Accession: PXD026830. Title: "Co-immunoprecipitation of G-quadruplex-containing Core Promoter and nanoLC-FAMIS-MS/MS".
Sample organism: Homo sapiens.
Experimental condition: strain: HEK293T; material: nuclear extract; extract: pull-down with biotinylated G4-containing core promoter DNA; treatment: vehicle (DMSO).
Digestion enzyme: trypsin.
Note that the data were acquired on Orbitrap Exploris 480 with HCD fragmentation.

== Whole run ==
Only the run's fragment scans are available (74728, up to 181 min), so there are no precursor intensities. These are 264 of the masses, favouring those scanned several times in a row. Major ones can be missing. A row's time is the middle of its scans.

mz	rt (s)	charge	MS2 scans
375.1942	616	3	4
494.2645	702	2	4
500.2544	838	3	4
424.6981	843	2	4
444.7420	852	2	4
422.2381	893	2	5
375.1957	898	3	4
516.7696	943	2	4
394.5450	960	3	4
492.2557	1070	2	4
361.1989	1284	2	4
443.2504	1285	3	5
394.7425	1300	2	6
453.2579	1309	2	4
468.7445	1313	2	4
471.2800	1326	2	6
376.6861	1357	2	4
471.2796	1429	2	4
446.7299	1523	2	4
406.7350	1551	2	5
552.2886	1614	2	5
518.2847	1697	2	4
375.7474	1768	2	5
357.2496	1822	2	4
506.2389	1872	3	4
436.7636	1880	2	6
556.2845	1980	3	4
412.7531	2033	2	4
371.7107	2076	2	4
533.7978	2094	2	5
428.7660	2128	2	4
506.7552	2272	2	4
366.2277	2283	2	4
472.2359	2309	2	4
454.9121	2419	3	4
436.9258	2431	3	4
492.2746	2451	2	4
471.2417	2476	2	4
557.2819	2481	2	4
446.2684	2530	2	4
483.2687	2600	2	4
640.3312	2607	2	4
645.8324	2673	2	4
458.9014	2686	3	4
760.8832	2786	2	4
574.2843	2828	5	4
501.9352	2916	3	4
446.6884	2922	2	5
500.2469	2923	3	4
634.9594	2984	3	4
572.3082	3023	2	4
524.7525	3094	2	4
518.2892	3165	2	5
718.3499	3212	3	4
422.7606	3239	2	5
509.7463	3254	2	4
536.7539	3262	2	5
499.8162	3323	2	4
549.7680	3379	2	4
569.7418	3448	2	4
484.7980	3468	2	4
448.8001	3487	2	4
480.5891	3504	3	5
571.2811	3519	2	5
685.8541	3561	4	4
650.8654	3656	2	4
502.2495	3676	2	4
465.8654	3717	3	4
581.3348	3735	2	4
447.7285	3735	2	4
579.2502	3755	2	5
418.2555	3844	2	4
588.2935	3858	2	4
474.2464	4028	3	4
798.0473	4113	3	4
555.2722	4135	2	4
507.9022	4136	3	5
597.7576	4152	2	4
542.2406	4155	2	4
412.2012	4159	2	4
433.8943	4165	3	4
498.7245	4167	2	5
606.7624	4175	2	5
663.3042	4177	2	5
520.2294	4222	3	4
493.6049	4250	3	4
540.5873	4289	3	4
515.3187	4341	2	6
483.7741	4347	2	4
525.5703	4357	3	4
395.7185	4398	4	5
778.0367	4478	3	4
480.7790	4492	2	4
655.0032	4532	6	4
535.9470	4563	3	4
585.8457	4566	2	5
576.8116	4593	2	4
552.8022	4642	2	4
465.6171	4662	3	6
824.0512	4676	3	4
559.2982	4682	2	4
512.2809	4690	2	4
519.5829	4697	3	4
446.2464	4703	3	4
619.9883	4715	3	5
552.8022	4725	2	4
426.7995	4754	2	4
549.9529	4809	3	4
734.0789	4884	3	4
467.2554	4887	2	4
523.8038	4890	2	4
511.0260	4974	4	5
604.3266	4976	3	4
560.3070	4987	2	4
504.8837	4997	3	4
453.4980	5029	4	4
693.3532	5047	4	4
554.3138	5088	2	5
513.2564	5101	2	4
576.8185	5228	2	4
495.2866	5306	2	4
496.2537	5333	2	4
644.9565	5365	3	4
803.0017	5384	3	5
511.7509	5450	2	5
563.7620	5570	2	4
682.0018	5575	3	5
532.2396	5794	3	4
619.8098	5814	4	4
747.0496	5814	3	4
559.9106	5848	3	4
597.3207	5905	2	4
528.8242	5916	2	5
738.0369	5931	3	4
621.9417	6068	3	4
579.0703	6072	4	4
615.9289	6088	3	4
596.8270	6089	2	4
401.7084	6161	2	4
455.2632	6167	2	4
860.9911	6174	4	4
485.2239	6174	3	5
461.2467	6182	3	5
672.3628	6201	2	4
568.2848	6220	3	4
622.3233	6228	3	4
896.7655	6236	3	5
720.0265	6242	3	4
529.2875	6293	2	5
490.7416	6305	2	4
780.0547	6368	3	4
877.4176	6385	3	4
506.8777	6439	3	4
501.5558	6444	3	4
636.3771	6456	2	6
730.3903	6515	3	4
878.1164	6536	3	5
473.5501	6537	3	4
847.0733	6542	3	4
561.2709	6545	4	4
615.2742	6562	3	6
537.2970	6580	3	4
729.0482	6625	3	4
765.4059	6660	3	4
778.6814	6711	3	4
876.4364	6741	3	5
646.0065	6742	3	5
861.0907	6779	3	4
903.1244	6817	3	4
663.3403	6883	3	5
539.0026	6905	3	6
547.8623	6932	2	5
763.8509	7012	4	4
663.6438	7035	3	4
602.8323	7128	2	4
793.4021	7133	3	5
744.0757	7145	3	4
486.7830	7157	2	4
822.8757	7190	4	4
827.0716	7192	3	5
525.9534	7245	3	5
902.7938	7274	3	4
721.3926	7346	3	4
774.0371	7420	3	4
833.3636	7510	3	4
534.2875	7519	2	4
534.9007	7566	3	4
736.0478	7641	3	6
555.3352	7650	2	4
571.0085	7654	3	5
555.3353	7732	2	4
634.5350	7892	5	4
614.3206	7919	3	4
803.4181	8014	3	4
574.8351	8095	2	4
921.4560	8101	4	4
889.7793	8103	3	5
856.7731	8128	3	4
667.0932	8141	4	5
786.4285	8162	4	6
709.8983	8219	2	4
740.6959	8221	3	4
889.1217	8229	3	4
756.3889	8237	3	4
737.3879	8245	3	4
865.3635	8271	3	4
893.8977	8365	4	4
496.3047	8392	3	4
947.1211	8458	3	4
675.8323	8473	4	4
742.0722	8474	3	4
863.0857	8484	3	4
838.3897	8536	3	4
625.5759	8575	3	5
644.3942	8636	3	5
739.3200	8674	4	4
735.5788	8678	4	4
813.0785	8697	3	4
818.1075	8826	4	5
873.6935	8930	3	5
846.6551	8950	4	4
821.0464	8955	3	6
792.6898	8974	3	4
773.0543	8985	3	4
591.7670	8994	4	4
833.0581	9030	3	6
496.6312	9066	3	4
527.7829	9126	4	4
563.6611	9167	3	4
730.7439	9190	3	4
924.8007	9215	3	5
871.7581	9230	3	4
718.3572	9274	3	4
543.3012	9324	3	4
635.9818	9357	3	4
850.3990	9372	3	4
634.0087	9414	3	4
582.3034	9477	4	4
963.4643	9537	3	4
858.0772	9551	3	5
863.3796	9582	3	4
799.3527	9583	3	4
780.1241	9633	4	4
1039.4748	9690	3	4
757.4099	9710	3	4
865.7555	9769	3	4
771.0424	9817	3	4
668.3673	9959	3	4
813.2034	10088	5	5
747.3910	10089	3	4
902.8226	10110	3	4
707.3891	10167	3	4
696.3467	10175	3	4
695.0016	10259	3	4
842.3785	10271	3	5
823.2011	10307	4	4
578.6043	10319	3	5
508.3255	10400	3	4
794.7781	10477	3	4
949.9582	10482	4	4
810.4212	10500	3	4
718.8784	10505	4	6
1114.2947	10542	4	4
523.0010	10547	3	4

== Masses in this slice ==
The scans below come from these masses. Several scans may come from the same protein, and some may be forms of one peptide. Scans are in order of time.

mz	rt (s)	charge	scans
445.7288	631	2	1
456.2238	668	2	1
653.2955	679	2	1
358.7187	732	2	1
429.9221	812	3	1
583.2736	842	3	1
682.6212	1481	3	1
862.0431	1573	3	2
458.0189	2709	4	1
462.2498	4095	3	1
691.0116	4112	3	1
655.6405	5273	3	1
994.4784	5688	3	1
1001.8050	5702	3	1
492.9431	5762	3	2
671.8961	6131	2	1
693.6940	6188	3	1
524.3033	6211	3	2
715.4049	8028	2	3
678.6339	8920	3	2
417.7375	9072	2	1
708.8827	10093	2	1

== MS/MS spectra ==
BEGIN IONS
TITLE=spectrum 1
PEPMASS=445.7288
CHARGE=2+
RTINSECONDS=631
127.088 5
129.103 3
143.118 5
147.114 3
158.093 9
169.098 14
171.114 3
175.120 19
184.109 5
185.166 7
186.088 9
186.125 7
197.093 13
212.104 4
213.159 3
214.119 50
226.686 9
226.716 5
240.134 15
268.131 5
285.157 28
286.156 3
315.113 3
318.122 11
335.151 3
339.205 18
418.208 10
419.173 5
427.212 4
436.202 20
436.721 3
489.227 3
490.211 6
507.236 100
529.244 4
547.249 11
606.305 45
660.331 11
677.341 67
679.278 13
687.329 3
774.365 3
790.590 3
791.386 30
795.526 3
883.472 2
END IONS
Annotated peaks: 143.118 int(AV-CO), 158.093 y1-NH3, 171.114 int(AV), 175.120 y1, 186.088 int(NA), 186.125 a2, 197.093 b2-NH3, 214.119 b2, 268.131 b3-NH3, 285.157 b3, 318.122 y2-NH3, 335.151 y2, 419.173 y3-NH3, 436.202 y3, 436.721 p-H2O++, 489.227 y4-H2O, 490.211 y4-NH3, 507.236 y4, 606.305 y5, 677.341 y6, 774.365 y7-NH3, 791.386 y7
Suggested sequence: VNAVATC[Carbamidomethyl]R
Estimated probability: 99%
Other contenders: none in contention
Source protein: Nuclear apoptosis-inducing factor 1 (NAIF1, Q69YI7)

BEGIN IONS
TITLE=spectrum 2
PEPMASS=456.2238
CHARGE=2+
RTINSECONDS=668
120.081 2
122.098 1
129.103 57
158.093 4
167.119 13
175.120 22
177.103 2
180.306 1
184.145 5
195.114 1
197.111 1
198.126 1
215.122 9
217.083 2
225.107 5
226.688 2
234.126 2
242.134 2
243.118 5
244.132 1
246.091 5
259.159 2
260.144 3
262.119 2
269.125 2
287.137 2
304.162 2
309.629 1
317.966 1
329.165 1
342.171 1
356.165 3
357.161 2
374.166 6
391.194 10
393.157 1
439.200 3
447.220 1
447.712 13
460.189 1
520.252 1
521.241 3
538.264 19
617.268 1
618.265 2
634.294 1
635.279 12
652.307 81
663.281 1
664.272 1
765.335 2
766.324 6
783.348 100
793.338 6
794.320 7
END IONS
Annotated peaks: 120.081 immonium F, 158.093 y1-NH3, 175.120 y1, 217.083 int(SE), 234.126 int(NF-CO), 242.134 b2-H2O, 243.118 b2-NH3, 246.091 int(MN), 260.144 b2, 262.119 int(NF), 287.137 y2-NH3, 304.162 y2, 357.161 b3-NH3, 374.166 y3-NH3, 391.194 y3, 393.157 int(MNF), 447.220 p-H2O++, 447.712 p-NH3++, 520.252 y4-H2O, 521.241 y4-NH3, 538.264 y4, 634.294 y5-H2O, 635.279 y5-NH3, 652.307 y5, 765.335 y6-H2O, 766.324 y6-NH3, 783.348 y6
Suggested sequence: KMNFSER
Estimated probability: 99%
Other contenders: none in contention
Source protein: Nuclear apoptosis-inducing factor 1 (NAIF1, Q69YI7)

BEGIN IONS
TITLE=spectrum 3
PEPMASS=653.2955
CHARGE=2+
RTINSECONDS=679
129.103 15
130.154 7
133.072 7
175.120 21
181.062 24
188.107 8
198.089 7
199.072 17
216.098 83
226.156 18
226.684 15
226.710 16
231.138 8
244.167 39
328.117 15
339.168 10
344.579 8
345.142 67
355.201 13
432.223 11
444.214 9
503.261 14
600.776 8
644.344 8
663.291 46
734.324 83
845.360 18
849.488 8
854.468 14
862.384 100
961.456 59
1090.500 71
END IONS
Annotated peaks: 175.120 y1, 188.107 a2, 198.089 b2-H2O, 199.072 b2-NH3, 216.098 b2, 328.117 b3-NH3, 345.142 b3, 432.223 y3, 444.214 b4, 503.261 y4, 600.776 y10-H2O++, 663.291 y5, 734.324 y6, 845.360 y7-NH3, 862.384 y7, 961.456 y8, 1090.500 y9
Suggested sequence: SQEVQAC[Carbamidomethyl]AQER
Estimated probability: 99%
Other contenders: none in contention
Source protein: Nuclear apoptosis-inducing factor 1 (NAIF1, Q69YI7)

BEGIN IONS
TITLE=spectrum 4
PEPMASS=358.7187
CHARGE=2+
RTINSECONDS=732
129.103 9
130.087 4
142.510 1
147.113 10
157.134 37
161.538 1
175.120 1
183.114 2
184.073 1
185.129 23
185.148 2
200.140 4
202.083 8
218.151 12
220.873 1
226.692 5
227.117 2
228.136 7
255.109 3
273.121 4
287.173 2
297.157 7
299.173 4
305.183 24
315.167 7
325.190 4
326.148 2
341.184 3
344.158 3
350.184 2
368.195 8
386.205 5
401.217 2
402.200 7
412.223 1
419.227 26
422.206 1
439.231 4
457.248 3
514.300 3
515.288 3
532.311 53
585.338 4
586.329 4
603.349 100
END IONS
Annotated peaks: 129.103 y1-H2O, 130.087 y1-NH3, 147.113 y1, 157.134 a2, 184.073 int(NS-H2O), 185.129 b2, 200.140 y2-H2O, 202.083 int(NS), 218.151 y2, 228.136 int(LN), 255.109 int(NSA-H2O), 273.121 int(NSA), 287.173 y3-H2O, 297.157 int(LNS-H2O), 299.173 int(ALN), 305.183 y3, 315.167 int(LNS), 386.205 int(ALNS), 401.217 y4-H2O, 402.200 y4-NH3, 419.227 y4, 514.300 y5-H2O, 515.288 y5-NH3, 532.311 y5, 585.338 y6-H2O, 603.349 y6
Suggested sequence: IALNSAK
Estimated probability: 99%
Other contenders: none in contention
Source protein: Nuclear apoptosis-inducing factor 1 (NAIF1, Q69YI7)

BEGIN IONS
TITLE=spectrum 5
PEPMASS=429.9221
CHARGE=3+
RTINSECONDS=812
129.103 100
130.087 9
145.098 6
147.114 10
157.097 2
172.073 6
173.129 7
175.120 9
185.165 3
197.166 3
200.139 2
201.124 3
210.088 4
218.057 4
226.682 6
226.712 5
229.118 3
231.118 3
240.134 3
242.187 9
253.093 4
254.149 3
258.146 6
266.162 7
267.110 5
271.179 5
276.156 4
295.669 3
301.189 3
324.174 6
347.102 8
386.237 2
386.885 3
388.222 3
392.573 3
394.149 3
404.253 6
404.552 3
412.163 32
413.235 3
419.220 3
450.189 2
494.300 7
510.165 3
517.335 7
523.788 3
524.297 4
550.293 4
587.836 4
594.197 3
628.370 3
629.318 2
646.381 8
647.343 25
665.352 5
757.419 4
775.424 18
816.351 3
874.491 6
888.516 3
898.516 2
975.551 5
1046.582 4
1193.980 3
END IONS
Annotated peaks: 129.103 y1-H2O, 130.087 y1-NH3, 147.114 y1, 242.187 b2, 258.146 y2-H2O, 276.156 y2, 301.189 int(KAT), 386.237 y3-H2O, 404.253 y3, 517.335 y4, 523.788 y9++, 587.836 y10++, 628.370 y5-H2O, 646.381 y5, 757.419 y6-H2O, 775.424 y6, 874.491 y7, 975.551 y8, 1046.582 y9
Suggested sequence: IKATVEELKEK
Estimated probability: 99%
Other contenders: none in contention
Source protein: Luc7-like protein 3 (LUC7L3, O95232)

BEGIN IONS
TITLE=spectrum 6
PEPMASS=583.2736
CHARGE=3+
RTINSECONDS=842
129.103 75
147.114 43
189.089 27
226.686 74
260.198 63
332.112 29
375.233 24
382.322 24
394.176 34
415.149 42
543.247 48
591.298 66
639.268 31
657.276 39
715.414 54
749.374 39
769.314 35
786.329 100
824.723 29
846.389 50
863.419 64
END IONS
Annotated peaks: 129.103 y1-H2O, 147.114 y1, 189.089 a2, 260.198 y2, 332.112 b3, 375.233 y3, 415.149 b4, 543.247 b5, 591.298 y5, 639.268 b6-H2O, 749.374 y7, 769.314 b7-NH3, 786.329 b7, 846.389 y8-NH3, 863.419 y8
Suggested sequence: ESDT[Dehydrated]KNEVNGTSEDIK
Estimated probability: 45%
Other contenders: ESDTKNE[Dehydrated]VNGTSEDIK (20%); ES[Dehydrated]DTKNEVNGTSEDIK (10%); ESD[Dehydrated]TKNEVNGTSEDIK (10%)
Source protein: Luc7-like protein 3 (LUC7L3, O95232), if the peptide is right

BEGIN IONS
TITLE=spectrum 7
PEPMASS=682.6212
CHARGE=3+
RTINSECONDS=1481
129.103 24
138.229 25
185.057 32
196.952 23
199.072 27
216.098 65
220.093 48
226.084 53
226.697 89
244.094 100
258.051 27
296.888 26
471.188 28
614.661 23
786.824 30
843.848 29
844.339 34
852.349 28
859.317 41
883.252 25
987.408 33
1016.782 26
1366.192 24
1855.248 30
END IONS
Annotated peaks: 216.098 a2, 220.093 y2, 226.084 b2-H2O, 244.094 b2, 786.824 y15-NH3++, 843.848 y16-NH3++, 852.349 y16++, 859.317 y8, 987.408 y9
Suggested sequence: NEVNGTSEDIKSEGDTQSN with a sodium ion in place of a proton (+21.982 Da); the site is not settled
Estimated probability: 40%
Other contenders: none in contention
Source protein: Luc7-like protein 3 (LUC7L3, O95232), if the peptide is right

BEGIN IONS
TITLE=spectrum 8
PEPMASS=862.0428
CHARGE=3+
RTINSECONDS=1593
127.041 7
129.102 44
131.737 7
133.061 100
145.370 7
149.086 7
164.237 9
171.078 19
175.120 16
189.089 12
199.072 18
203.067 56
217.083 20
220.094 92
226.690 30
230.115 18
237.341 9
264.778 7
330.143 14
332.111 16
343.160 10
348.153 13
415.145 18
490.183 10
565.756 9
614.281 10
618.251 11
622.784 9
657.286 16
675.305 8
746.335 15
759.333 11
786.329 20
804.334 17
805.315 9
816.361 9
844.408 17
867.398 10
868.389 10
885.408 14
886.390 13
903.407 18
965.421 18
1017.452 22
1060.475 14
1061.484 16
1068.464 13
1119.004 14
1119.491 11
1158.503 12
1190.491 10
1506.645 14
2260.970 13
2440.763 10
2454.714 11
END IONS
Annotated peaks: 133.061 y1, 189.089 a2, 199.072 b2-H2O, 203.067 y2-NH3, 217.083 b2, 220.094 y2, 230.115 int(TQ), 330.143 y3-H2O, 332.111 b3, 348.153 y3, 415.145 b4-H2O, 657.286 b6-H2O, 675.305 b6, 786.329 b7-H2O, 804.334 b7, 885.408 b8-H2O, 886.390 b8-NH3, 903.407 b8, 965.421 y9, 1017.452 b9, 1061.484 y10-NH3, 1068.464 b20++, 1119.004 b21++, 1158.503 b11-NH3
Suggested sequence: ESDTKNEVNGTSEDIKSEGDTQSN
Estimated probability: 99%
Other contenders: none in contention
Source protein: Luc7-like protein 3 (LUC7L3, O95232)

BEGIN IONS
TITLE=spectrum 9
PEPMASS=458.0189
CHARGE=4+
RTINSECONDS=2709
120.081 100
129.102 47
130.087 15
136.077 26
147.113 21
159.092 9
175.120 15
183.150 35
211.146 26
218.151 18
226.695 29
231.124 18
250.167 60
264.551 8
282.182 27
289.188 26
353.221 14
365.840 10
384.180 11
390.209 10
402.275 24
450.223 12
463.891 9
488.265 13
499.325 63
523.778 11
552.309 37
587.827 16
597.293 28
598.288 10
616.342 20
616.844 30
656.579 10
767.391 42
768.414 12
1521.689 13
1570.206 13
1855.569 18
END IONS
Annotated peaks: 120.081 immonium F, 129.102 y1-H2O, 130.087 y1-NH3, 147.113 y1, 183.150 int(PL-CO), 211.146 int(PL), 218.151 y2, 250.167 y5++, 282.182 int(PLA), 289.188 y3, 353.221 b6++, 402.275 y4, 499.325 y5, 552.309 b9++, 587.827 b10++, 616.342 b11++, 616.844 b11++ iso1
Suggested sequence: KHLLVNHFNAGVPLAAK
Estimated probability: 99%
Other contenders: none in contention
Source protein: Nuclear apoptosis-inducing factor 1 (NAIF1, Q69YI7)

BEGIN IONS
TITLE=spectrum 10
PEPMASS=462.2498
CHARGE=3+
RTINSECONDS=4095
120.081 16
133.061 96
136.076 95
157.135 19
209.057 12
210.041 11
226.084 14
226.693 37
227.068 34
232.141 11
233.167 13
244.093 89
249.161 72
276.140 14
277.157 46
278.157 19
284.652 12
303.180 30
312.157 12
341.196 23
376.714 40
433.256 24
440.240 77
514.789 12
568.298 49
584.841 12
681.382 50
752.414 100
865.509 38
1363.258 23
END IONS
Annotated peaks: 136.076 immonium Y, 226.084 b2-H2O, 227.068 b2-NH3, 232.141 y2, 244.093 b2, 249.161 int(LY-CO), 276.140 y5-NH3++, 277.157 int(LY), 284.652 y5++, 303.180 y3, 341.196 y6++, 376.714 y7++, 433.256 y8++, 440.240 y4, 514.789 y9++, 568.298 y5, 681.382 y6, 752.414 y7, 865.509 y8
Suggested sequence: DQLYLALQHAGR
Estimated probability: 99%
Other contenders: none in contention
Source protein: EF-hand calcium-binding domain-containing protein 7 (EFCAB7, A8K855)

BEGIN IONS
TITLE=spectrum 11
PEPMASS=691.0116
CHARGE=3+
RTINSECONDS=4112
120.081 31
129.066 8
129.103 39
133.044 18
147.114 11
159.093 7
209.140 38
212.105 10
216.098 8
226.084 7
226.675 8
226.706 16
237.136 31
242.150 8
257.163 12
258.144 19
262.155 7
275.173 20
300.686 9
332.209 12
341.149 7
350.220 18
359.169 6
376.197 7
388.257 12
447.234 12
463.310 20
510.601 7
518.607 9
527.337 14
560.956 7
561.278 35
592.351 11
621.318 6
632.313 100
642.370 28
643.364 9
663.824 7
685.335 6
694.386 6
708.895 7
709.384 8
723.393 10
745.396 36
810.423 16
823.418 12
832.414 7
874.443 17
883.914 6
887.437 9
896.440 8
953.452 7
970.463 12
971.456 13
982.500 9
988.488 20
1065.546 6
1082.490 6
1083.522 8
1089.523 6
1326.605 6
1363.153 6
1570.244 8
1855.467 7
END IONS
Annotated peaks: 159.093 immonium W, 262.155 y2, 341.149 int(PNE), 359.169 y3-NH3, 376.197 y3, 447.234 y4, 527.337 b4, 561.278 y5, 632.313 y6, 642.370 b5, 663.824 b11++, 685.335 p-NH3+++, 745.396 y7, 874.443 y8, 896.440 b16-H2O++, 971.456 y9-NH3, 982.500 b8, 988.488 y9, 1065.546 b9-H2O
Suggested sequence: KVWLDPNETNEIANANSR
Estimated probability: 99%
Other contenders: none in contention
Source protein: Large ribosomal subunit protein eL19 (RPL19, P84098)
Probable co-eluting peptide: HVLIHTGERPFQC[Carbamidomethyl]SQC[Carbamidomethyl]SMGFIQK [z=4] - 147.114 y1, 237.136 b2, 275.173 y2, 350.220 b3, 388.257 y3, 592.351 y5, 723.393 y6, 810.423 y7

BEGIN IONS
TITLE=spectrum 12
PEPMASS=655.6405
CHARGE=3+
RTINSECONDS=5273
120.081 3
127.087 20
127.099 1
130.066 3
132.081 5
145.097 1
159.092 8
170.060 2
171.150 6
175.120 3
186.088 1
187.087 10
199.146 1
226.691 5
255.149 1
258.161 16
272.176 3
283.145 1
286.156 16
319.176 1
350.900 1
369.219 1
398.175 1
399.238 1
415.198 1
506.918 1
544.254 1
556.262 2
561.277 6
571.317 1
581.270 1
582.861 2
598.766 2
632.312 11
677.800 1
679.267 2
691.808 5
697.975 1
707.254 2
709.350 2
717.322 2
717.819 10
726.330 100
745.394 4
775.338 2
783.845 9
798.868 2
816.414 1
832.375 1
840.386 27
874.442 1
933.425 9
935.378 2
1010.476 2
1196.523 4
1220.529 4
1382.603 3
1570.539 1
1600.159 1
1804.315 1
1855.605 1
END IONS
Against scan 11, the neutral mass is about 106.11 Da lighter. Recurring here: scan 11's y5, y6 and y7.
Annotated peaks: 159.092 immonium W, 175.120 y1, 186.088 int(AN), 258.161 a2, 286.156 b2, 399.238 b3, 415.198 int(WLD), 544.254 y5-NH3, 556.262 y10++, 561.277 y5, 632.312 y6, 677.800 y12++, 717.322 y13-H2O++, 717.819 y13-NH3++, 726.330 y13++, 745.394 y7, 775.338 y14-NH3++, 783.845 y14++, 840.386 y15++, 933.425 y16++, 1010.476 y9, 1220.529 b10
Suggested sequence: VWLDPNETNEIANANSR, carrying a sodium ion in place of a proton (+21.982 Da) at an undetermined site
Estimated probability: 90%
Other contenders: none in contention
Source protein: Large ribosomal subunit protein eL19 (RPL19, P84098)

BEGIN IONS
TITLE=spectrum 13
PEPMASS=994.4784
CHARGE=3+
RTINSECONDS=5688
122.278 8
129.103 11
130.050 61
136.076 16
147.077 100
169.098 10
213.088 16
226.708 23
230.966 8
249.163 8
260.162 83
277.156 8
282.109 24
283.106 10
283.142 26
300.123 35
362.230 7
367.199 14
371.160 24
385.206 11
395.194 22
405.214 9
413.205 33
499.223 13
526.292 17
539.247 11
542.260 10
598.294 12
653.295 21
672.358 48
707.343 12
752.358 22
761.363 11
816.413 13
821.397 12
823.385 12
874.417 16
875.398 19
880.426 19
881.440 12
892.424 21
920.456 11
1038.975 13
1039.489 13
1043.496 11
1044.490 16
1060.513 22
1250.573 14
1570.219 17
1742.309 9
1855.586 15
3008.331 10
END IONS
Annotated peaks: 130.050 y1-NH3, 136.076 immonium Y, 147.077 y1, 169.098 int(PA), 213.088 int(DP), 249.163 a2, 260.162 y2, 277.156 b2, 282.109 int(SDP-H2O), 283.142 int(ANP), 300.123 int(SDP), 371.160 int(PASD), 405.214 b3, 413.205 int(PDSI), 526.292 int(PDSII), 539.247 int(PAPASD), 672.358 y6, 707.343 b6, 874.417 b8-H2O, 875.398 b8-NH3, 892.424 b8, 1043.496 b10-NH3, 1060.513 b10
Suggested sequence: YLQSNTANPAPASDPGQVAQNGQPDSIIQ
Estimated probability: 90%
Other contenders: none in contention
Source protein: Nuclear apoptosis-inducing factor 1 (NAIF1, Q69YI7)

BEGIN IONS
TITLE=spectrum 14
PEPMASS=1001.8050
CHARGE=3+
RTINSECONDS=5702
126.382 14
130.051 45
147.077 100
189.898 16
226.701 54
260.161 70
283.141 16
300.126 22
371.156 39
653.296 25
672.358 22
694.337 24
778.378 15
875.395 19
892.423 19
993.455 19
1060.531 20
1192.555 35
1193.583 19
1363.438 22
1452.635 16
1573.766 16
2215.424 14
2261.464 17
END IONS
Annotated peaks: 130.051 y1-NH3, 147.077 y1, 260.161 y2, 283.141 int(ANP), 371.156 int(PASD), 694.337 y6, 778.378 b7, 875.395 b8-NH3, 892.423 b8, 993.455 y9, 1192.555 y11, 1573.766 y15
Suggested sequence: YLQSNTANPAPASDPGQVAQNGQPDSIIQ + a sodium ion in place of a proton (+21.982 Da) (site open)
Estimated probability: 40%
Other contenders: none in contention
Source protein: Nuclear apoptosis-inducing factor 1 (NAIF1, Q69YI7), if the peptide is right

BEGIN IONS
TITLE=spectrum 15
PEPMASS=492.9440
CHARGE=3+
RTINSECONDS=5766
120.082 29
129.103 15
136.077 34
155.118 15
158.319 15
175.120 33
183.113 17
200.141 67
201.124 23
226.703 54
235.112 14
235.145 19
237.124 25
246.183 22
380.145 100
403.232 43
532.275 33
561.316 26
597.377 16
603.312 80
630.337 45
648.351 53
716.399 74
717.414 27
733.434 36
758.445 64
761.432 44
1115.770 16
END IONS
Annotated peaks: 136.077 immonium Y, 175.120 y1, 183.113 int(SL-H2O), 201.124 int(SL), 403.232 y3, 532.275 y4, 561.316 b4, 603.312 y5, 630.337 b5-H2O, 648.351 b5, 716.399 y6, 761.432 b6
Suggested sequence: RYLQSLLAEVER
Estimated probability: 99%
Other contenders: none in contention
Source protein: Luc7-like protein 3 (LUC7L3, O95232)

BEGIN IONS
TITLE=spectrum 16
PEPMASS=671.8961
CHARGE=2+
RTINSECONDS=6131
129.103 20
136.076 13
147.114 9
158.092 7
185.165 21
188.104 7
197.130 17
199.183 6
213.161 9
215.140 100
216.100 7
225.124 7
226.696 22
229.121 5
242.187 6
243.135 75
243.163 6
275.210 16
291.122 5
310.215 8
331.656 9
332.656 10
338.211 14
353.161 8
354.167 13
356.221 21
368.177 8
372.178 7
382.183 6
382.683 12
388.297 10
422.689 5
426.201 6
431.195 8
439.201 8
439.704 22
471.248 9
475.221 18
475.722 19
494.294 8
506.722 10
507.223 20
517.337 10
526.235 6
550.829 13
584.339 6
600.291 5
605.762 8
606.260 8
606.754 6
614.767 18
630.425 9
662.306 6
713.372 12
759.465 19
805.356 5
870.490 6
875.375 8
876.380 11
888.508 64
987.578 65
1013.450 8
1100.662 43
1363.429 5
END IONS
Annotated peaks: 129.103 y1-H2O, 147.114 y1, 185.165 int(IV-CO), 213.161 int(IV), 215.140 a2, 225.124 b2-H2O, 229.121 int(VE), 242.187 int(LK), 243.135 b2, 275.210 y2, 338.211 b3-H2O, 354.167 int(EEL-H2O), 356.221 b3, 372.178 int(EEL), 388.297 y3, 471.248 int(IVEE), 494.294 y8++, 517.337 y4, 550.829 y9++, 584.339 b5, 630.425 y5, 713.372 b6, 759.465 y6, 870.490 y7-H2O, 888.508 y7, 987.578 y8, 1100.662 y9
Suggested sequence: EIIVEELELKK
Estimated probability: 99%
Other contenders: none in contention
Source protein: Nuclear apoptosis-inducing factor 1 (NAIF1, Q69YI7)

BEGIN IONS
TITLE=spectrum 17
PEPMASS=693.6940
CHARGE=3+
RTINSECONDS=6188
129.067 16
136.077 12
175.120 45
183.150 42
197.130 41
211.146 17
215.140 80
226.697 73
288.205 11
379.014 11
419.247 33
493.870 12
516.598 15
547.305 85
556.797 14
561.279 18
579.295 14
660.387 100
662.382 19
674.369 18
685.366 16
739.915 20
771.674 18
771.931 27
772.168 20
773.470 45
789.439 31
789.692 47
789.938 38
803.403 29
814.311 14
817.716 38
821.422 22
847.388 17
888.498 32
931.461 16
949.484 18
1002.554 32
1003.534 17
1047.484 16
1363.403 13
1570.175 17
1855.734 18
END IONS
Annotated peaks: 175.120 y1, 215.140 a2, 288.205 y2, 419.247 y3, 547.305 y4, 556.797 y9-H2O++, 561.279 b5-H2O, 579.295 b5, 660.387 y5, 674.369 b6-H2O, 685.366 y11-H2O++, 773.470 y6, 803.403 b7-H2O, 821.422 b7, 888.498 y7, 931.461 b8-H2O, 949.484 b8, 1002.554 y8
Suggested sequence: EIAQHLEQQNDLLQMIR
Estimated probability: 99%
Other contenders: none in contention
Source protein: Nuclear apoptosis-inducing factor 1 (NAIF1, Q69YI7)

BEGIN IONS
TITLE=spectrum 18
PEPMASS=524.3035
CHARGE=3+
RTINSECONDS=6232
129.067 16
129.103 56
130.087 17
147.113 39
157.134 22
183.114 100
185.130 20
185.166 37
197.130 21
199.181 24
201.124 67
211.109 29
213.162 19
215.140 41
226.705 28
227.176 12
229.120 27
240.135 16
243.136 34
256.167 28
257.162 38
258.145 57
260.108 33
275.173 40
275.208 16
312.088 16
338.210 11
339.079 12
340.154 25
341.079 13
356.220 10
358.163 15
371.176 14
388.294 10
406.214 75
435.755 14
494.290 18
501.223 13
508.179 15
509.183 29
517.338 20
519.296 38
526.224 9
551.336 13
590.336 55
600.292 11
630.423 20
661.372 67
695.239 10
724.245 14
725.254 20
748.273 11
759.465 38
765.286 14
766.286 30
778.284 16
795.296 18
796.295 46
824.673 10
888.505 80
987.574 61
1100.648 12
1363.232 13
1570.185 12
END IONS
Against scan 16, the neutral mass is about 228.11 Da heavier. Recurring here: that scan's y3, y4, y5, y6, y7, y8, y8++ and y9.
Annotated peaks: 129.103 y1-H2O, 130.087 y1-NH3, 147.113 y1, 201.124 a2, 211.109 b2-H2O, 229.120 b2, 275.208 y2, 338.210 int(EII-H2O), 340.154 b3-H2O, 356.220 int(EII), 358.163 b3, 388.294 y3, 435.755 y7-H2O++, 494.290 y8++, 501.223 int(EELE), 517.338 y4, 630.423 y5, 759.465 y6, 888.505 y7, 987.574 y8, 1100.648 y9
Suggested sequence: EVEIIVEELELKK
Estimated probability: 99%
Other contenders: none in contention
Source protein: Nuclear apoptosis-inducing factor 1 (NAIF1, Q69YI7)

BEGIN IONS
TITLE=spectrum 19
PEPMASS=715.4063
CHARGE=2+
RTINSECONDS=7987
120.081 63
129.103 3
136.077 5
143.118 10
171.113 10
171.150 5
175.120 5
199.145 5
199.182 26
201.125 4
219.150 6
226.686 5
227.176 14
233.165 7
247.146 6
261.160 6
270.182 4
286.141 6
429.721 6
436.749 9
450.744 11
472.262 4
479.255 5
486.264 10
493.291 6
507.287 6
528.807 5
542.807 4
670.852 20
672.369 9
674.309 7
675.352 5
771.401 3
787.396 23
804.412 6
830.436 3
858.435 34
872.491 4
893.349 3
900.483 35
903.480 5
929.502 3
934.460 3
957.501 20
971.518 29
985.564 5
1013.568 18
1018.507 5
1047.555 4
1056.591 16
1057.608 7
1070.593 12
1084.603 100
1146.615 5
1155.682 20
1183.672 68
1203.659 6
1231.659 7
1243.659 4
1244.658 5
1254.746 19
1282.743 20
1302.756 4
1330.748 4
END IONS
Annotated peaks: 143.118 a2, 171.113 b2, 175.120 y1, 479.255 b9++, 903.480 y8, 929.502 a9, 957.501 b9, 1070.593 b10, 1146.615 y10, 1330.748 y12
Suggested sequence: VALRSDLDSLKGR
Estimated probability: 90%
Other contenders: none in contention
Source protein: Triokinase/FMN cyclase (TKFC, Q3LXA3)

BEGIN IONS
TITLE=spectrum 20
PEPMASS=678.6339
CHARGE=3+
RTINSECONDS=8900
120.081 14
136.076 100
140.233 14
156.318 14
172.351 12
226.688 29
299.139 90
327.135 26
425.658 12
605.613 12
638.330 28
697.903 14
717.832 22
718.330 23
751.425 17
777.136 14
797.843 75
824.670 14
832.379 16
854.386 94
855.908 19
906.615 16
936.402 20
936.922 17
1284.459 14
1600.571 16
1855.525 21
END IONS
Annotated peaks: 120.081 immonium F, 136.076 immonium Y, 299.139 a2, 327.135 b2, 638.330 y5, 717.832 y12++, 718.330 y12++ iso1, 797.843 y13++, 854.386 y14++
Suggested sequence: YYLC[Carbamidomethyl]GFC[Carbamidomethyl]PAELFTNTR with a sodium ion in place of a proton (+21.982 Da) (unlocalised)
Estimated probability: 40%
Other contenders: none in contention
Source protein: Luc7-like protein 3 (LUC7L3, O95232), if the peptide is right

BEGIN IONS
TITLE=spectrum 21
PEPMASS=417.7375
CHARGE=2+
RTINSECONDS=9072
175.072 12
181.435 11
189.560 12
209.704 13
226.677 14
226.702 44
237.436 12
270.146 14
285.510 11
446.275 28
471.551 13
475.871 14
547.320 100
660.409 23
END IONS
Annotated peaks: 175.072 b2, 270.146 b3-H2O, 547.320 y5, 660.409 y6
Suggested sequence: SSLLSATR
Estimated probability: 90%
Other contenders: none in contention
Source protein: EF-hand calcium-binding domain-containing protein 7 (EFCAB7, A8K855)

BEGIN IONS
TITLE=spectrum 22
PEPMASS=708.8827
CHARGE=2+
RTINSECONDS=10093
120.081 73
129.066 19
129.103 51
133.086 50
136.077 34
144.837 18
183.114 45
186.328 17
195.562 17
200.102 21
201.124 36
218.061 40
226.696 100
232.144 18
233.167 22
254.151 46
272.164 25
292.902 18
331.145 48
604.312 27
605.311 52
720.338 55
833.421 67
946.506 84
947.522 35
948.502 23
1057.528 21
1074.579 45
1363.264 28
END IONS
Annotated peaks: 183.114 b2-H2O, 200.102 int(AQ), 201.124 b2, 232.144 y2, 254.151 b3-H2O, 272.164 b3, 605.311 y5, 720.338 y6, 833.421 y7, 946.506 y8, 1057.528 y9-NH3, 1074.579 y9
Suggested sequence: ISAAQLLDELMGR
Estimated probability: 99%
Other contenders: none in contention
Source protein: Luc7-like protein 3 (LUC7L3, O95232)

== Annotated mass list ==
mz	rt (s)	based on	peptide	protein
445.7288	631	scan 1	VNAVATC[Carbamidomethyl]R	NAIF1
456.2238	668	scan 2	KMNFSER	NAIF1
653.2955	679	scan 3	SQEVQAC[Carbamidomethyl]AQER	NAIF1
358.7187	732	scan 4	IALNSAK	NAIF1
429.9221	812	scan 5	IKATVEELKEK	LUC7L3
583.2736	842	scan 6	ESDT[Dehydrated]KNEVNGTSEDIK (only a guess)	LUC7L3, if the peptide is right
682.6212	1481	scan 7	NEVNGTSEDIKSEGDTQSN plus a sodium ion in place of a proton (+21.982 Da), site not determined (only a guess)	LUC7L3, if the peptide is right
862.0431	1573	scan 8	ESDTKNEVNGTSEDIKSEGDTQSN	LUC7L3
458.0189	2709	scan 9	KHLLVNHFNAGVPLAAK	NAIF1
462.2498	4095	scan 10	DQLYLALQHAGR	EFCAB7
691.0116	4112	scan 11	KVWLDPNETNEIANANSR	RPL19
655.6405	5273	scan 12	VWLDPNETNEIANANSR plus a sodium ion in place of a proton (+21.982 Da), site not determined	RPL19
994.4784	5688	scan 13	YLQSNTANPAPASDPGQVAQNGQPDSIIQ	NAIF1
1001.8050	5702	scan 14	YLQSNTANPAPASDPGQVAQNGQPDSIIQ with a sodium ion in place of a proton (+21.982 Da) (unlocalised) (only a guess)	NAIF1, if the peptide is right
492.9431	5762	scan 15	RYLQSLLAEVER	LUC7L3
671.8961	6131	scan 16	EIIVEELELKK	NAIF1
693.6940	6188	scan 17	EIAQHLEQQNDLLQMIR	NAIF1
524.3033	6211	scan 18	EVEIIVEELELKK	NAIF1
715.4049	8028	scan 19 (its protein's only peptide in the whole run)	VALRSDLDSLKGR	TKFC (rests on one peptide)
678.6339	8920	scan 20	YYLC[Carbamidomethyl]GFC[Carbamidomethyl]PAELFTNTR and a sodium ion in place of a proton (+21.982 Da), position not fixed by the fragments (only a guess)	LUC7L3, if the peptide is right
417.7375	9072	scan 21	SSLLSATR	EFCAB7
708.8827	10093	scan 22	ISAAQLLDELMGR	LUC7L3

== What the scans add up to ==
- Scans 1, 2, 3, 4, 9, 13, 16, 17 and 18: 9 peptides of Nuclear apoptosis-inducing factor 1 (NAIF1, Q69YI7). These scans cover residues 9-44, 55-62, 222-228, 242-258, 260-270 and 299-327 of its 327 residues. Scan 14 may belong here too.
- Scans 5, 8, 15 and 22: 4 peptides of Luc7-like protein 3 (LUC7L3, O95232). These scans cover residues 2-14, 87-98, 223-233 and 409-432 of its 432 residues. Scans 6, 7 and 20 may belong here too.
- Scans 10 and 21: 2 peptides of EF-hand calcium-binding domain-containing protein 7 (EFCAB7, A8K855). These scans cover residues 58-69 and 232-239 of its 629 residues.
- Scans 11 and 12: 2 peptides of Large ribosomal subunit protein eL19 (RPL19, P84098). These scans cover residues 21-38 of its 196 residues.